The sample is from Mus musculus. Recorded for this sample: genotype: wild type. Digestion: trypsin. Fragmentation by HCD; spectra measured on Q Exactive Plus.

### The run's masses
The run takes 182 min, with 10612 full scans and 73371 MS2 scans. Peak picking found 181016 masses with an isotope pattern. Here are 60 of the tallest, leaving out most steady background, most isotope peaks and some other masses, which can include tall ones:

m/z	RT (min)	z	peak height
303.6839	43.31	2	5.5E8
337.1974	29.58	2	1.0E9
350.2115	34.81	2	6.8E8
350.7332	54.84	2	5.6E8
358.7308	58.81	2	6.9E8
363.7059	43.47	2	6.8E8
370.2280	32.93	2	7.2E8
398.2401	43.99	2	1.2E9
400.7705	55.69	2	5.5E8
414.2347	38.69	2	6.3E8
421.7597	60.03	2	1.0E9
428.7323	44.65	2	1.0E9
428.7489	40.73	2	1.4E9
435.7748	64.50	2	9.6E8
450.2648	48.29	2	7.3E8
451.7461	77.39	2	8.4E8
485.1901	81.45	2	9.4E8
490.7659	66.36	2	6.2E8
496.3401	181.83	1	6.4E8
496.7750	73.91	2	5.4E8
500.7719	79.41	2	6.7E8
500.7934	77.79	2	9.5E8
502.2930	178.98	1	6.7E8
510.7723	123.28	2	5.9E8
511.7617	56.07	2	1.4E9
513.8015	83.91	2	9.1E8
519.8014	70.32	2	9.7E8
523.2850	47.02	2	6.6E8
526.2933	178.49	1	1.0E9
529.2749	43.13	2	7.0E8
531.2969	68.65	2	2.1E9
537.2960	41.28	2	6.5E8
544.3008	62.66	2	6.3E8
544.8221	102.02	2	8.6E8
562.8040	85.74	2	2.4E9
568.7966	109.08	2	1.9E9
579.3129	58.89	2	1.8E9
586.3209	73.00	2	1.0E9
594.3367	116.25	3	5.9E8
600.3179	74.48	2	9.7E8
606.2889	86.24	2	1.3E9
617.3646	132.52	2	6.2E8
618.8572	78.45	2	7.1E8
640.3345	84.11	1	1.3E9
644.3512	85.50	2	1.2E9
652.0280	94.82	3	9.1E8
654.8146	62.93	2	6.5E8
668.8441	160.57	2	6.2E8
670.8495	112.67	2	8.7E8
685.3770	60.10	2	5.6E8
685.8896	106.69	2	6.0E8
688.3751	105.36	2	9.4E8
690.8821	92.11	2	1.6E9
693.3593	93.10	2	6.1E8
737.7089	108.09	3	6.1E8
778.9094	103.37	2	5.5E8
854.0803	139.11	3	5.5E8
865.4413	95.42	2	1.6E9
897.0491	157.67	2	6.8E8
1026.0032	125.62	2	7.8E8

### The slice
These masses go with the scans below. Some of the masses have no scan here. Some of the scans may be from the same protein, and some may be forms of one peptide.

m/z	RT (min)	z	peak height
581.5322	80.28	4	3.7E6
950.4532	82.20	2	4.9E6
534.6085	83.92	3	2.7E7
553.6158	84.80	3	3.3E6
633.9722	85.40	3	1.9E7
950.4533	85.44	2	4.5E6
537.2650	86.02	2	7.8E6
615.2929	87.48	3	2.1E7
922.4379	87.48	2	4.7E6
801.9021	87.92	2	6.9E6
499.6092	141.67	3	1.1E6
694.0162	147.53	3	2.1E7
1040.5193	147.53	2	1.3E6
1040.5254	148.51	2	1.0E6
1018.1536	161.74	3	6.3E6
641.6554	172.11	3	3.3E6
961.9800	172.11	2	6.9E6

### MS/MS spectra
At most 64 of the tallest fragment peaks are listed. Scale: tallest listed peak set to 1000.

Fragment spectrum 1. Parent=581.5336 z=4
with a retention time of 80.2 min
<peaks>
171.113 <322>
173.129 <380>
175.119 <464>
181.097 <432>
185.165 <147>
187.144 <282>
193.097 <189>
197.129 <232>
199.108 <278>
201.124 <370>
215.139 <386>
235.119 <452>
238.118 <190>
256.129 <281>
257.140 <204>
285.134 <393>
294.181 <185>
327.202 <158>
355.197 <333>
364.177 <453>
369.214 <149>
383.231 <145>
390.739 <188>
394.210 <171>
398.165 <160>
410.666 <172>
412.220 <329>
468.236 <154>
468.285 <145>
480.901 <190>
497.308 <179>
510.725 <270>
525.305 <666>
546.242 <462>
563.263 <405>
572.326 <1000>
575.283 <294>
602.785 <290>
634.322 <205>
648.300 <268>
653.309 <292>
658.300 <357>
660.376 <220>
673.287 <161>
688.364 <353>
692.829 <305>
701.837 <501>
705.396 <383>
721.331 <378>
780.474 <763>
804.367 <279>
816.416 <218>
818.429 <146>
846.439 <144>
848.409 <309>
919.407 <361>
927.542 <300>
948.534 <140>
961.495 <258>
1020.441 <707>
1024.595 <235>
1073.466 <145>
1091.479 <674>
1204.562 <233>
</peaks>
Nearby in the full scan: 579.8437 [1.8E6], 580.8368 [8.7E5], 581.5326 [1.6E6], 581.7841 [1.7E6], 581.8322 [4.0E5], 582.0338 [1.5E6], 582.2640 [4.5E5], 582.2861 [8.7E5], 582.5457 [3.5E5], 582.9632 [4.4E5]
Annotation: none made
Putative peptide: none found

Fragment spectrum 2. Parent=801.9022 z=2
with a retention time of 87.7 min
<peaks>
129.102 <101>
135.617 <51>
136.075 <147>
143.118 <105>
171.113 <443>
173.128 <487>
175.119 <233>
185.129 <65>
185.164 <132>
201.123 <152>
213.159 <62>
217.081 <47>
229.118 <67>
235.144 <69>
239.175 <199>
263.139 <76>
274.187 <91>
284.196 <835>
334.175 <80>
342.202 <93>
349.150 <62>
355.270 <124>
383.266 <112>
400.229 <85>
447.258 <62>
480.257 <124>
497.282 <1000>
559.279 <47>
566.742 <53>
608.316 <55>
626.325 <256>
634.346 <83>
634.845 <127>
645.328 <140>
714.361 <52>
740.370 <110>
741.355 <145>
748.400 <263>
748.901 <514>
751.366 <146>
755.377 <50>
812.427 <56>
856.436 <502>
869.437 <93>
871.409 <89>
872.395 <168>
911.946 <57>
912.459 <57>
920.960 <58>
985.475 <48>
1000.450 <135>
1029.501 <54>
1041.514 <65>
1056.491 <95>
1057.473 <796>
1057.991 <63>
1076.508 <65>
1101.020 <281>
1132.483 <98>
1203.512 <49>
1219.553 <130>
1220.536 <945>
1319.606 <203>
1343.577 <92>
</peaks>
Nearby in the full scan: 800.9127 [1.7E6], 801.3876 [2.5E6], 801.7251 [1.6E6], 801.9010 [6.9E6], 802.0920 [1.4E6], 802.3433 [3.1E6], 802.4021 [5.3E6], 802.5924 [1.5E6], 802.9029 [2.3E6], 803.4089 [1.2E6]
Annotation: 497.282 is y5 | 1220.536 is y11 | 284.196 is b3 | 1057.473 is y10 | 171.113 is b2 | 626.325 is y6 | 175.119 is y1 | 1319.606 is y12 | 872.395 is y8 | 136.075 is immonium Y | 741.355 is y7 | 1000.450 is y9 | 185.164 is LV-CO internal | 480.257 is y5-NH3 | 355.270 is a4 | 383.266 is b4 | 143.118 is a2 | 400.229 is y4 | 263.139 is VY internal | 235.144 is VY-CO internal | 185.129 is AL internal | 447.258 is ALVY internal | 213.159 is LV internal | 349.150 is YGQ internal | 608.316 is y6-H2O | 1203.512 is y11-NH3
Putative peptide: VALVYGQMN(deam)EPPGAR (prob. 90%); alternatively VALVYGQ(deam)MNEPPGAR (prob. 5%)
Same sequence; the site is what is uncertain.
Protein: ATP synthase F(1) complex catalytic subunit beta, mitochondrial (Atp5f1b, P56480)

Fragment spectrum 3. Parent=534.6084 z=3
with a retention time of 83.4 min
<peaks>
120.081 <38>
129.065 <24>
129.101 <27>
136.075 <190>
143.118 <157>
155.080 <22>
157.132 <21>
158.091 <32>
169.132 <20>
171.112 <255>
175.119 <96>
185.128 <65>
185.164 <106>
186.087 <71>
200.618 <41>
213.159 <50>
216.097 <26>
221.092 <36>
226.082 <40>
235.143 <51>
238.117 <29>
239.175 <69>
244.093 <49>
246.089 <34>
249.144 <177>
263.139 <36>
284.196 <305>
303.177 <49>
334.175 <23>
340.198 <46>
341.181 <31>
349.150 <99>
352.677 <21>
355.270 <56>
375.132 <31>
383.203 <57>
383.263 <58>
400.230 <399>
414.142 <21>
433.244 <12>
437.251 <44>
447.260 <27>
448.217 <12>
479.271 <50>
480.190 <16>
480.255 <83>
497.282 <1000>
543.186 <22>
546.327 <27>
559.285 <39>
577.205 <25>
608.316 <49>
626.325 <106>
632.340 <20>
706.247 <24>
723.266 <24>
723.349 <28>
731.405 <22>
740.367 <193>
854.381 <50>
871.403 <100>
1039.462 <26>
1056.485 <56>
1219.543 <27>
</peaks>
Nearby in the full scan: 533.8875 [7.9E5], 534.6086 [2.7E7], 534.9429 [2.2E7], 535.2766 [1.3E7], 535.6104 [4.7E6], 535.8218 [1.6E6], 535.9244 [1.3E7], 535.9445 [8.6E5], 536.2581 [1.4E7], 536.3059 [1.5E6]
Compared with scan 2, this peptide measures about 0.99 Da lighter. Recurring here: scan 2's b2, b3, b4, y1, y4, y5 and y6. Shifted by that mass: scan 2's y7 to 740.367, y8 to 871.403, y10 to 1056.485, y11 to 1219.543.
Annotation: 497.282 is y5 | 400.230 is y4 | 284.196 is b3 | 171.112 is b2 | 740.367 is y7 | 136.075 is immonium Y | 249.144 is y5^2+ | 143.118 is a2 | 626.325 is y6 | 185.164 is LV-CO internal | 871.403 is y8 | 349.150 is YGQ internal | 175.119 is y1 | 480.255 is y5-NH3 | 186.087 is GQ internal | 185.128 is AL internal | 383.263 is b4 | 383.203 is y4-NH3 | 1056.485 is y10 | 355.270 is a4 | 235.143 is VY-CO internal | 213.159 is LV internal | 854.381 is y8-NH3 | 303.177 is y3 | 244.093 is NE internal | 608.316 is y6-H2O | 200.618 is y4^2+ | 226.082 is NE-H2O internal | 221.092 is YG internal | 263.139 is VY internal | 246.089 is MN internal | 158.091 is y1-NH3 | 375.132 is MNE internal | 546.327 is b5 | 1219.543 is y11 | 447.260 is ALVY internal | 1039.462 is y10-NH3 | 216.097 is NE-CO internal | 129.065 is GA internal | 731.405 is b7 | 155.080 is PG internal | 157.132 is AL-CO internal | 480.190 is YGQM internal | 448.217 is VYGQ internal | 433.244 is LVYG internal
Putative peptide: VALVYGQMNEPPGAR (prob. 99%)
Protein: ATP synthase F(1) complex catalytic subunit beta, mitochondrial (Atp5f1b, P56480)

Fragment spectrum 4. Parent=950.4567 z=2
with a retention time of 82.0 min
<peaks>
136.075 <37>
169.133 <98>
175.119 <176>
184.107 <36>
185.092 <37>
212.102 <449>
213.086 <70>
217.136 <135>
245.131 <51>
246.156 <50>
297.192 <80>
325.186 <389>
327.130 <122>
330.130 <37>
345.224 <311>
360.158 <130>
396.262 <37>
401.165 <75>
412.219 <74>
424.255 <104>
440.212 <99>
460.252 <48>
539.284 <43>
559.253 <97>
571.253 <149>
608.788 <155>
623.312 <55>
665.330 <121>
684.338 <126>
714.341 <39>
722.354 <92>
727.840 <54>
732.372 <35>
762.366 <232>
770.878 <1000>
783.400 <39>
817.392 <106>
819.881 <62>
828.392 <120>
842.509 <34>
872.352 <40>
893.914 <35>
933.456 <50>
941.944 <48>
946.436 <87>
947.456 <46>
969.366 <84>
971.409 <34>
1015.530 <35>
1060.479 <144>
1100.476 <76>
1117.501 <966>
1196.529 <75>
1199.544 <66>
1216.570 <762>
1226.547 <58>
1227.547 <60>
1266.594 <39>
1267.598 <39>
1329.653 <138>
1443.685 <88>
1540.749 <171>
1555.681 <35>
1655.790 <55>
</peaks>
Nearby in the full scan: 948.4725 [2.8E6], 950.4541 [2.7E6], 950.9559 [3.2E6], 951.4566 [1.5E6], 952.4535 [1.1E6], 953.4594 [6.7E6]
Annotation: 770.878 is y13^2+ | 1117.501 is y9 | 1216.570 is y10 | 212.102 is PN internal | 325.186 is PNI internal | 345.224 is y3 | 762.366 is y13-NH3^2+ | 175.119 is y1 | 1540.749 is y13 | 608.788 is y10^2+ | 571.253 is b5 | 1060.479 is y8 | 1329.653 is y11 | 217.136 is a2 | 360.158 is b3 | 684.338 is b6 | 327.130 is DPN internal | 665.330 is y11^2+ | 828.392 is y14^2+ | 817.392 is y6 | 424.255 is PNIV internal | 440.212 is DPNI internal | 559.253 is y9^2+ | 722.354 is y12^2+ | 1443.685 is y12 | 946.436 is y7 | 1100.476 is y9-NH3 | 213.086 is DP internal | 1199.544 is y10-NH3 | 819.881 is y14-NH3^2+ | 623.312 is y5 | 245.131 is b2 | 246.156 is y2 | 460.252 is y4 | 941.944 is precursor-NH3^2+ | 783.400 is b7 | 136.075 is immonium Y | 185.092 is DP-CO internal | 184.107 is PN-CO internal | 1555.681 is b13 | 893.914 is y15^2+
Putative peptide: IMDPNIVGNEH(cam)YDVAR (prob. 90%)
Protein: ATP synthase F(1) complex catalytic subunit beta, mitochondrial (Atp5f1b, P56480)

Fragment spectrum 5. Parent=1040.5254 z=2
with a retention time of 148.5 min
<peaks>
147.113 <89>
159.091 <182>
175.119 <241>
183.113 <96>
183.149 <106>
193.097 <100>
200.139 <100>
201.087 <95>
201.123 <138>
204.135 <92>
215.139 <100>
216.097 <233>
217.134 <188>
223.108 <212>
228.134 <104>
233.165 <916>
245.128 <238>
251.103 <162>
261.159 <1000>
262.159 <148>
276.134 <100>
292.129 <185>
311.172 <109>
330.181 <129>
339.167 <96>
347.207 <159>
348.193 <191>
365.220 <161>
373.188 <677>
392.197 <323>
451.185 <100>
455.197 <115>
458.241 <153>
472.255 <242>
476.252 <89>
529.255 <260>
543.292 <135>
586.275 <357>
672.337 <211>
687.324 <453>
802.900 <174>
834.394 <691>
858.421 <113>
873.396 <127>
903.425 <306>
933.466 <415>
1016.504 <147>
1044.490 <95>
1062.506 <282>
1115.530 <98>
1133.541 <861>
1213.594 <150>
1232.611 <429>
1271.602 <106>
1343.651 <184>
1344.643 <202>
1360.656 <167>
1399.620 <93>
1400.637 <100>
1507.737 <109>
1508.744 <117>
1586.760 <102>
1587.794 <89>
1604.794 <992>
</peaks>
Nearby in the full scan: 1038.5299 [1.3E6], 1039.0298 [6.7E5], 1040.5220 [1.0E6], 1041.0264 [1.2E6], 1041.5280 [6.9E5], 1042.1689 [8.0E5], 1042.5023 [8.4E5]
Annotation: 261.159 is b2 | 1604.794 is y14 | 233.165 is a2 | 1133.541 is y10 | 834.394 is y7 | 373.188 is QPF internal | 687.324 is y6 | 1232.611 is y11 | 933.466 is y8 | 586.275 is y5 | 392.197 is y3 | 1062.506 is y9 | 529.255 is y4 | 472.255 is PFQV internal | 245.128 is PF internal | 216.097 is SQ internal | 672.337 is PFQVAE internal | 1344.643 is y12-NH3 13C | 348.193 is b3 | 217.134 is PF-CO internal | 1343.651 is y12-NH3 | 802.900 is y14^2+ | 458.241 is b4-H2O | 201.123 is LS internal | 543.292 is PFQVA internal | 330.181 is b3-H2O | 1508.744 is y13 13C | 858.421 is y15-NH3^2+ | 1507.737 is y13 | 228.134 is QV internal | 200.139 is QV-CO internal | 276.134 is FQ internal | 1115.530 is y10-H2O | 183.113 is LS-H2O internal | 201.087 is AE internal | 1044.490 is y9-H2O | 204.135 is y2 | 476.252 is b4 | 147.113 is y1
Putative peptide: FLSQPFQVAEVFTGHM(cam)GK (prob. 85%); alternatively FLSQPFQVAEVFTGH(cam)MGK (prob. 5%)
Same sequence; the site is what is uncertain.
Protein: ATP synthase F(1) complex catalytic subunit beta, mitochondrial (Atp5f1b, P56480)

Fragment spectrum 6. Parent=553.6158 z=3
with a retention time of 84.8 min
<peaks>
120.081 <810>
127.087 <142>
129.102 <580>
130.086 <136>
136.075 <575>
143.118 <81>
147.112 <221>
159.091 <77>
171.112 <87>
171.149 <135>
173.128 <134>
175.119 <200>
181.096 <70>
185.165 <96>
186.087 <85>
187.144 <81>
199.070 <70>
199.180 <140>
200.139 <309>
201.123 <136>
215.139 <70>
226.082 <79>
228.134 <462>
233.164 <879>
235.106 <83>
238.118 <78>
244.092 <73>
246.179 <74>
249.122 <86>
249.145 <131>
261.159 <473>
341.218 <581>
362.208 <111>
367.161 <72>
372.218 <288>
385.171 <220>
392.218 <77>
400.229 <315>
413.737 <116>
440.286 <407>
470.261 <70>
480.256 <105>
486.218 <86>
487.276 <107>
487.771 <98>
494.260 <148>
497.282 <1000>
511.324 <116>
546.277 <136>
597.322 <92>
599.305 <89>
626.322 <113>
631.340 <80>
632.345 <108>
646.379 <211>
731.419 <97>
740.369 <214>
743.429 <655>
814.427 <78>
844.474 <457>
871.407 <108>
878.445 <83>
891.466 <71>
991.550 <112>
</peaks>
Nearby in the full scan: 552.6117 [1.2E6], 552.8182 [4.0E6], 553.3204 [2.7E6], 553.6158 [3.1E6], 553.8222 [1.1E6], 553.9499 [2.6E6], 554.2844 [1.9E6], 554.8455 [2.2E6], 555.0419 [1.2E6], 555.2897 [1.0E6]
Relative to scan 3, this peptide measures about 57.02 Da heavier. Recurring here: scan 3's y1, y4, y5, y5^2+, y6, y7 and y8. Shifted by that mass: scan 3's b2 to 228.134, b3 to 341.218, b4 to 440.286.
Annotation: 497.282 is y5 | 341.218 is b3 | 129.102 is a1 | 136.075 is immonium Y | 228.134 is b2 | 440.286 is b4 | 400.229 is y4 | 200.139 is a2 | 740.369 is y7 | 175.119 is y1 | 249.145 is y5^2+ | 626.322 is y6 | 871.407 is y8 | 480.256 is y5-NH3
Putative peptide: (cam)-VALVYGQMNEPPGAR (prob. 75%); alternatively other (prob. 25%)
Protein: ATP synthase F(1) complex catalytic subunit beta, mitochondrial (Atp5f1b, P56480), if the peptide is right

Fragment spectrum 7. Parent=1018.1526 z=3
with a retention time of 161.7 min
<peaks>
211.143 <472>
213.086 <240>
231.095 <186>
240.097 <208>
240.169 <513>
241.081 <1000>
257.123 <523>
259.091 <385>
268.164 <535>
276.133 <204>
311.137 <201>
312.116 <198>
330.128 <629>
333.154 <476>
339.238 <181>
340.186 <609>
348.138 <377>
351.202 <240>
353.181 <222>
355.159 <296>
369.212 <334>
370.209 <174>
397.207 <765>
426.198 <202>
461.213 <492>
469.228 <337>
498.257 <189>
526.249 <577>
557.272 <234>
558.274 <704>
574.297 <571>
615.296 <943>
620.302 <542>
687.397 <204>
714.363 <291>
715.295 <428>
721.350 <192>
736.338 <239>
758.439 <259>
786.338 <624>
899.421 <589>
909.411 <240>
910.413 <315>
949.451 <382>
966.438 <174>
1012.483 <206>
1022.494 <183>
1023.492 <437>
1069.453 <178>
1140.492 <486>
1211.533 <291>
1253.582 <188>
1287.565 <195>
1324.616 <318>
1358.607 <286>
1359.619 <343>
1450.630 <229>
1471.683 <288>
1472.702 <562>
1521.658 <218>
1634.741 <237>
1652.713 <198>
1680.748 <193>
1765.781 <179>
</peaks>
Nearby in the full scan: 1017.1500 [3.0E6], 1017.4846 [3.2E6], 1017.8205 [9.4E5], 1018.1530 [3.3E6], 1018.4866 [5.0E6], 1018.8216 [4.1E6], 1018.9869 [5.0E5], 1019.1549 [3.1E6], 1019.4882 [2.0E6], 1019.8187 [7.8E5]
Annotation: 615.296 is y6 | 397.207 is GPIE internal | 558.274 is y5 | 330.128 is y3-H2O | 340.186 is LPE internal | 574.297 is b5 | 1472.702 is b13 | 268.164 is GPI internal | 461.213 is b4 | 333.154 is b3 | 949.451 is b17^2+ | 348.138 is y3 | 1359.619 is b12 | 469.228 is PIEE internal | 355.159 is PEQ internal | 714.363 is y7 | 557.272 is b5-NH3 | 1012.483 is precursor-NH3^3+ | 426.198 is PEQA internal | 370.209 is QQI internal
Putative peptide: GFQQILAGEYDHLPEQAFYMVGPIEEA (prob. 90%)
Protein: ATP synthase F(1) complex catalytic subunit beta, mitochondrial (Atp5f1b, P56480)

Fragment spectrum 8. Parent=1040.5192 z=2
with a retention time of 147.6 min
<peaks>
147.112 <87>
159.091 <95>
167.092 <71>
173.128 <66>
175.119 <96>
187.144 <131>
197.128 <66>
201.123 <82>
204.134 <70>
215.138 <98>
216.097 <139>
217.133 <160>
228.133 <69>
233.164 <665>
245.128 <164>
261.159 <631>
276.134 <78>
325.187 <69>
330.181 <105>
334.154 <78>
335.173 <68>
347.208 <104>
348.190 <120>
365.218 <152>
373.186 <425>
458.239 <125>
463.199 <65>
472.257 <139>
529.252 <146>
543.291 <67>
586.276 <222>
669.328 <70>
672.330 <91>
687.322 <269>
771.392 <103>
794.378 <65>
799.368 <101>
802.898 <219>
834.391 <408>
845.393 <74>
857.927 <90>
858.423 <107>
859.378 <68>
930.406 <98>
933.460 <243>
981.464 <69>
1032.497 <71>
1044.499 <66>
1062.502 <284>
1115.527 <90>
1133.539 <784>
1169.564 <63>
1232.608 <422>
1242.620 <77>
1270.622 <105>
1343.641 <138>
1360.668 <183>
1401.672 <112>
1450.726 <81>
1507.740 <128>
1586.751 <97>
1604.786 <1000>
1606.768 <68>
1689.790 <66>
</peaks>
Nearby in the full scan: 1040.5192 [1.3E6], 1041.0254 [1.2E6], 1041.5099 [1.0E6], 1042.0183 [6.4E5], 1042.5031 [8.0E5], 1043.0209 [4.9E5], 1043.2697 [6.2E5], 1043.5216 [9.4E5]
The same precursor as scan 5. A modification may sit on another residue here, which would move the fragments between the two sites. Shared peaks include scan 5's y7, y8, y9, y10, y11, y13, y14 and y14^2+.
Annotation: 1604.786 is y14 | 1133.539 is y10 | 233.164 is a2 | 261.159 is b2 | 373.186 is QPF internal | 1232.608 is y11 | 834.391 is y7 | 1062.502 is y9 | 687.322 is y6 | 933.460 is y8 | 586.276 is y5 | 802.898 is y14^2+ | 1360.668 is y12 | 245.128 is PF internal | 217.133 is PF-CO internal | 529.252 is y4 | 472.257 is PFQV internal | 216.097 is SQ internal | 1343.641 is y12-NH3 | 1507.740 is y13 | 458.239 is b4-H2O | 348.190 is b3 | 858.423 is y15-H2O^2+ 13C | 330.181 is b3-H2O | 672.330 is PFQVAE internal | 857.927 is y15-H2O^2+ | 1115.527 is y10-H2O | 147.112 is y1 | 201.123 is LS internal | 276.134 is FQ internal | 204.134 is y2 | 228.133 is QV internal | 335.173 is y3 | 543.291 is PFQVA internal | 1044.499 is y9-H2O | 173.128 is LS-CO internal | 794.378 is y14-NH3^2+
Putative peptide: FLSQPFQVAEVFTGH(cam)MGK (prob. 90%)
Protein: ATP synthase F(1) complex catalytic subunit beta, mitochondrial (Atp5f1b, P56480)

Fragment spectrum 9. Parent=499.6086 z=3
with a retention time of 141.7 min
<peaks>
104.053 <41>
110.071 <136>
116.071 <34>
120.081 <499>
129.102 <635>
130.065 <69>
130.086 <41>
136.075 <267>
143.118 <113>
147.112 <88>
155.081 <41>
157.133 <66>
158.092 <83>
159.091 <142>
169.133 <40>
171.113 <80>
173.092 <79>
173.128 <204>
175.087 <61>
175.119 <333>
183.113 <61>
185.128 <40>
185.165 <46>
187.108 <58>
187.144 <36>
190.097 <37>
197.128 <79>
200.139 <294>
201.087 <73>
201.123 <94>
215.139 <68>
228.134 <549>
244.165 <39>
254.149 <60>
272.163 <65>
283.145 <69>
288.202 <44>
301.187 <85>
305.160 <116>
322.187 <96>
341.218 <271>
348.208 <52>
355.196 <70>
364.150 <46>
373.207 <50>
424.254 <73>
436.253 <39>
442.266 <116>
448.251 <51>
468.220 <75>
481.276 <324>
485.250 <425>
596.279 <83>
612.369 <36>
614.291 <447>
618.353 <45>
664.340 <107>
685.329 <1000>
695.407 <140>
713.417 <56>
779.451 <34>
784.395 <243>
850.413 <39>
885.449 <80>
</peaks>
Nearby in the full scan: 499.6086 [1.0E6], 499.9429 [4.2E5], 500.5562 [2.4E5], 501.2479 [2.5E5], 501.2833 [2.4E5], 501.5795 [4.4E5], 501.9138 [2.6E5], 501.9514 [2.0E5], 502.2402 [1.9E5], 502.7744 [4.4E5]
Annotation: 685.329 is y5 | 129.102 is a1 | 228.134 is b2 | 120.081 is immonium F | 614.291 is y4 | 485.250 is y3 | 175.119 is y1 | 481.276 is b5-H2O | 200.139 is a2 | 341.218 is b3 | 136.075 is immonium Y | 784.395 is y6 | 173.128 is TV-CO internal | 695.407 is b7-H2O | 305.160 is y2-NH3 | 442.266 is b4 | 143.118 is GL-CO internal | 322.187 is y2 | 201.123 is TV internal | 158.092 is y1-NH3 | 596.279 is y4-H2O | 885.449 is y7 | 171.113 is GL internal | 197.128 is LT-H2O internal | 173.092 is AE-CO internal | 468.220 is y3-NH3 | 201.087 is AE internal | 424.254 is b4-H2O | 215.139 is LT internal | 157.133 is AL-CO internal | 183.113 is TV-H2O internal | 713.417 is b7 | 373.207 is TGLT internal | 364.150 is AEY internal | 185.128 is AL internal | 187.144 is LT-CO internal | 612.369 is b6
Putative peptide: (cam)-VALTGLTVAEYFR (prob. 70%); alternatively other (prob. 30%)
Protein: ATP synthase F(1) complex catalytic subunit beta, mitochondrial (Atp5f1b, P56480), if the peptide is right

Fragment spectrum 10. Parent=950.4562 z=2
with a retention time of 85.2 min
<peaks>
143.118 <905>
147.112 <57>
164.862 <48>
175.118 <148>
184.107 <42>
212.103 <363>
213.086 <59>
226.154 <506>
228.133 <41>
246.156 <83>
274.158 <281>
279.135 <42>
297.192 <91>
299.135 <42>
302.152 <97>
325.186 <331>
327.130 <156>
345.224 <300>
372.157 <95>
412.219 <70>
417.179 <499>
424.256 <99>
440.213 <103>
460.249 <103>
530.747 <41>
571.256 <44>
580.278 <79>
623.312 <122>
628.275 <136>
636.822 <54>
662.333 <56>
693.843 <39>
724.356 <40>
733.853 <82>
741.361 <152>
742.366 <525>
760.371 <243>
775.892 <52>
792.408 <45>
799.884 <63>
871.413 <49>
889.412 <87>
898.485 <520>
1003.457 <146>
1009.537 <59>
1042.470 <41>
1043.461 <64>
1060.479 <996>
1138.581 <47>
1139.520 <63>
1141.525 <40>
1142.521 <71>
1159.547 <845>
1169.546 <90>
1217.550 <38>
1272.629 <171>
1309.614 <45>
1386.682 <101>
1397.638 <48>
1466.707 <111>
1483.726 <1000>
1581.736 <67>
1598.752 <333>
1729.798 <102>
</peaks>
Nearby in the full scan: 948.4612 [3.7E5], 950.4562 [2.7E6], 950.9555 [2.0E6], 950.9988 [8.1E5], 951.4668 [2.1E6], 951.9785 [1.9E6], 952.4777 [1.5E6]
The same precursor as scan 4, but 3 min later. A modification may sit on another residue here, which would move the fragments between the two sites. The peaks in common include that scan's y1, y2, y3, y4 and y5.
Annotation: 1483.726 is y13 | 1060.479 is y9 | 143.118 is a1 | 1159.547 is y10 | 742.366 is y13^2+ | 417.179 is b3 | 212.103 is PN internal | 1598.752 is y14 | 325.186 is PNI internal | 345.224 is y3 | 274.158 is a2 | 760.371 is y6 | 1272.629 is y11 | 327.130 is DPN internal | 741.361 is b6 | 175.118 is y1 | 1003.457 is y8 | 628.275 is b5 | 623.312 is y5 | 1466.707 is y13-NH3 | 460.249 is y4 | 440.213 is DPNI internal | 1729.798 is y15 | 1386.682 is y12 | 424.256 is PNIV internal | 302.152 is b2 | 889.412 is y7 | 246.156 is y2 | 733.853 is y13-NH3^2+ | 580.278 is y10^2+ | 1142.521 is y10-NH3 | 1581.736 is y14-NH3 | 1043.461 is y9-NH3 | 799.884 is y14^2+ | 213.086 is DP internal | 636.822 is y11^2+ | 871.413 is y7-H2O | 184.107 is PN-CO internal | 1042.470 is y9-H2O | 530.747 is y9^2+ | 228.133 is NI internal | 1141.525 is y10-H2O | 693.843 is y12^2+
Putative peptide: (cam)-IMDPNIVGNEHYDVAR (prob. 90%)
Protein: ATP synthase F(1) complex catalytic subunit beta, mitochondrial (Atp5f1b, P56480)

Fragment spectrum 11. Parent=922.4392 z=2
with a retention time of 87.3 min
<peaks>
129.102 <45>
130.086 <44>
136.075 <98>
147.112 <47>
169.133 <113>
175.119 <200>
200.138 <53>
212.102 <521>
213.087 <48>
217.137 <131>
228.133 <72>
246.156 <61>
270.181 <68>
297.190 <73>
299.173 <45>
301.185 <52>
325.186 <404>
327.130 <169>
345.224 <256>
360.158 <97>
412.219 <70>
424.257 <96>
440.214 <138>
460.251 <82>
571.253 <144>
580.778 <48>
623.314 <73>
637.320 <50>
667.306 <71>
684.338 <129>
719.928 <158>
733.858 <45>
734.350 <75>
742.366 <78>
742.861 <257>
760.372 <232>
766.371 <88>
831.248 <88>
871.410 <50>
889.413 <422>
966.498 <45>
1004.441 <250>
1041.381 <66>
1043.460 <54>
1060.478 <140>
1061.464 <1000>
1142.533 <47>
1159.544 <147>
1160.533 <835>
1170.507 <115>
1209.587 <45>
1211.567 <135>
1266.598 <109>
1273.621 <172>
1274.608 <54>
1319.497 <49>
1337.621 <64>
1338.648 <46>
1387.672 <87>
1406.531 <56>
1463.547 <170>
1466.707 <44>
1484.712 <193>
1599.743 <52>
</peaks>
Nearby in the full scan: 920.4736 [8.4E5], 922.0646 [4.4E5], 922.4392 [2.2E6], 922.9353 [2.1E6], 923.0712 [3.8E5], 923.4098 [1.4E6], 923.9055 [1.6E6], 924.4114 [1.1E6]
Against scan 10, the neutral mass is about 56.03 Da lighter. The peaks in common include that scan's y1, y2, y3, y4, y5, y6 and y7. Shifted by that mass: scan 10's y9 to 1004.441 (y8 here).
Annotation: 1061.464 is y9 | 1160.533 is y10 | 212.102 is PN internal | 889.413 is y7 | 325.186 is PNI internal | 742.861 is y13^2+ | 345.224 is y3 | 1004.441 is y8 | 760.372 is y6 | 175.119 is y1 | 1484.712 is y13 | 1273.621 is y11 | 327.130 is DPN internal | 571.253 is b5 | 440.214 is DPNI internal | 217.137 is a2 | 684.338 is b6 | 136.075 is immonium Y | 360.158 is b3 | 424.257 is PNIV internal | 766.371 is b7-NH3 | 1387.672 is y12 | 460.251 is y4 | 742.366 is y6-H2O | 734.350 is y13-NH3^2+ | 623.314 is y5 | 228.133 is NI internal | 667.306 is b6-NH3 | 270.181 is IVG internal | 246.156 is y2 | 1043.460 is y9-H2O | 200.138 is NI-CO internal | 1599.743 is y14 | 637.320 is y11^2+ | 871.410 is y7-H2O | 580.778 is y10^2+ | 213.087 is DP internal | 1142.533 is y10-H2O | 733.858 is y13-H2O^2+ | 1466.707 is y13-H2O
Putative peptide: IMDPNIVGN(deam)EHYDVAR (prob. 99%)
Protein: ATP synthase F(1) complex catalytic subunit beta, mitochondrial (Atp5f1b, P56480)

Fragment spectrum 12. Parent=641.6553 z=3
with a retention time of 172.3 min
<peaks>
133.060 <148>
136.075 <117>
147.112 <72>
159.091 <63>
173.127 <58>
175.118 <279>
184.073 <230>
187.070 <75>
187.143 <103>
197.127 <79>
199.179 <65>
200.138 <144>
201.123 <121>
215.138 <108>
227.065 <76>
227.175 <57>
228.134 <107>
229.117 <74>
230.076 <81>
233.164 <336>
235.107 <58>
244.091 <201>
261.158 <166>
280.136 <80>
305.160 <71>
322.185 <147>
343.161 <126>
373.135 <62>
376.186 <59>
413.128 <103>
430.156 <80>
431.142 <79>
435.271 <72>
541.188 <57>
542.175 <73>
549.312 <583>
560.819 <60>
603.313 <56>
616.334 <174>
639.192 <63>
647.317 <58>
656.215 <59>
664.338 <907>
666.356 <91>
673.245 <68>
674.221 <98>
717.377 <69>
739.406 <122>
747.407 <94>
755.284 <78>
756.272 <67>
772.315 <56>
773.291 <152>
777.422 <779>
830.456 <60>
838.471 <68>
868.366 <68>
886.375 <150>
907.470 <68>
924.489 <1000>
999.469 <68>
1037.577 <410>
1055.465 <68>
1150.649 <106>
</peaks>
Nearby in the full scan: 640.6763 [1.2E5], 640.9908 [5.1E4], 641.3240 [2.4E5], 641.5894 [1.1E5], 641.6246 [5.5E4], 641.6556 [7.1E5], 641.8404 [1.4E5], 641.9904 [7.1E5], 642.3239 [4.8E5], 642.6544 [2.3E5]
Annotation: 924.489 is y7 | 664.338 is y5 | 777.422 is y6 | 549.312 is y4 | 1037.577 is y8 | 233.164 is LF-CO internal | 175.118 is y1 | 244.091 is b2 | 261.158 is LF internal | 773.291 is b7 | 886.375 is b8 | 322.185 is y2 | 200.138 is NI-CO internal | 343.161 is IDN internal | 201.123 is ID-CO internal | 228.134 is NI internal | 1150.649 is y9 | 413.128 is b4-NH3 | 674.221 is b6 | 747.407 is y12^2+ | 230.076 is DN internal | 430.156 is b4 | 431.142 is EGQ(deam)D internal | 755.284 is b7-H2O | 227.065 is b2-NH3 | 187.070 is EG internal | 229.117 is ID internal | 542.175 is b5-NH3 | 435.271 is y3 | 305.160 is y2-NH3 | 999.469 is b9 | 868.366 is b8-H2O | 907.470 is y7-NH3 | 756.272 is b7-NH3 | 199.179 is LL-CO internal | 373.135 is b3 | 656.215 is b6-H2O | 376.186 is FID internal | 647.317 is y5-NH3 | 227.175 is LL internal | 541.188 is b5-H2O | 603.313 is y15^3+
Putative peptide: DQEGQ(deam)DVLLFIDNIFR (prob. 95%)
Protein: ATP synthase F(1) complex catalytic subunit beta, mitochondrial (Atp5f1b, P56480)

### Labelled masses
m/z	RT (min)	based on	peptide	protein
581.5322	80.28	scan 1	unlabelled	-
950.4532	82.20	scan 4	IMDPNIVGNEH(cam)YDVAR	Atp5f1b
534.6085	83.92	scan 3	VALVYGQMNEPPGAR	Atp5f1b
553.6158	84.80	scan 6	(cam)-VALVYGQMNEPPGAR (uncertain)	Atp5f1b, if the peptide is right
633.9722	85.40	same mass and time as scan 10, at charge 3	(cam)-IMDPNIVGNEHYDVAR	Atp5f1b
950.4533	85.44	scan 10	(cam)-IMDPNIVGNEHYDVAR	Atp5f1b
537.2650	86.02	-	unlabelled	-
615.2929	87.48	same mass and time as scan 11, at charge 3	IMDPNIVGN(deam)EHYDVAR	Atp5f1b
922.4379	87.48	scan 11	IMDPNIVGN(deam)EHYDVAR	Atp5f1b
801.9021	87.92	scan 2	VALVYGQMN(deam)EPPGAR (site uncertain)	Atp5f1b
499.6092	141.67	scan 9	(cam)-VALTGLTVAEYFR (uncertain)	Atp5f1b, if the peptide is right
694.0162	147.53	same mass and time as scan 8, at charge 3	FLSQPFQVAEVFTGH(cam)MGK	Atp5f1b
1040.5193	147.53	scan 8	FLSQPFQVAEVFTGH(cam)MGK	Atp5f1b
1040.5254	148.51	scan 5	FLSQPFQVAEVFTGHM(cam)GK (site uncertain)	Atp5f1b
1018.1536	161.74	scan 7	GFQQILAGEYDHLPEQAFYMVGPIEEA	Atp5f1b
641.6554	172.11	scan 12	DQEGQ(deam)DVLLFIDNIFR	Atp5f1b
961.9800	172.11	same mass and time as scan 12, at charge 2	DQEGQ(deam)DVLLFIDNIFR	Atp5f1b

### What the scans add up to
- Scans 2, 3, 4, 5, 7, 8, 10, 11 and 12: 5 peptides of ATP synthase F(1) complex catalytic subunit beta, mitochondrial (Atp5f1b, P56480). These scans cover residues 265-279, 295-310, 407-422, 463-480 and 490-516 of its 529 residues. Scans 6 and 9 may belong here too.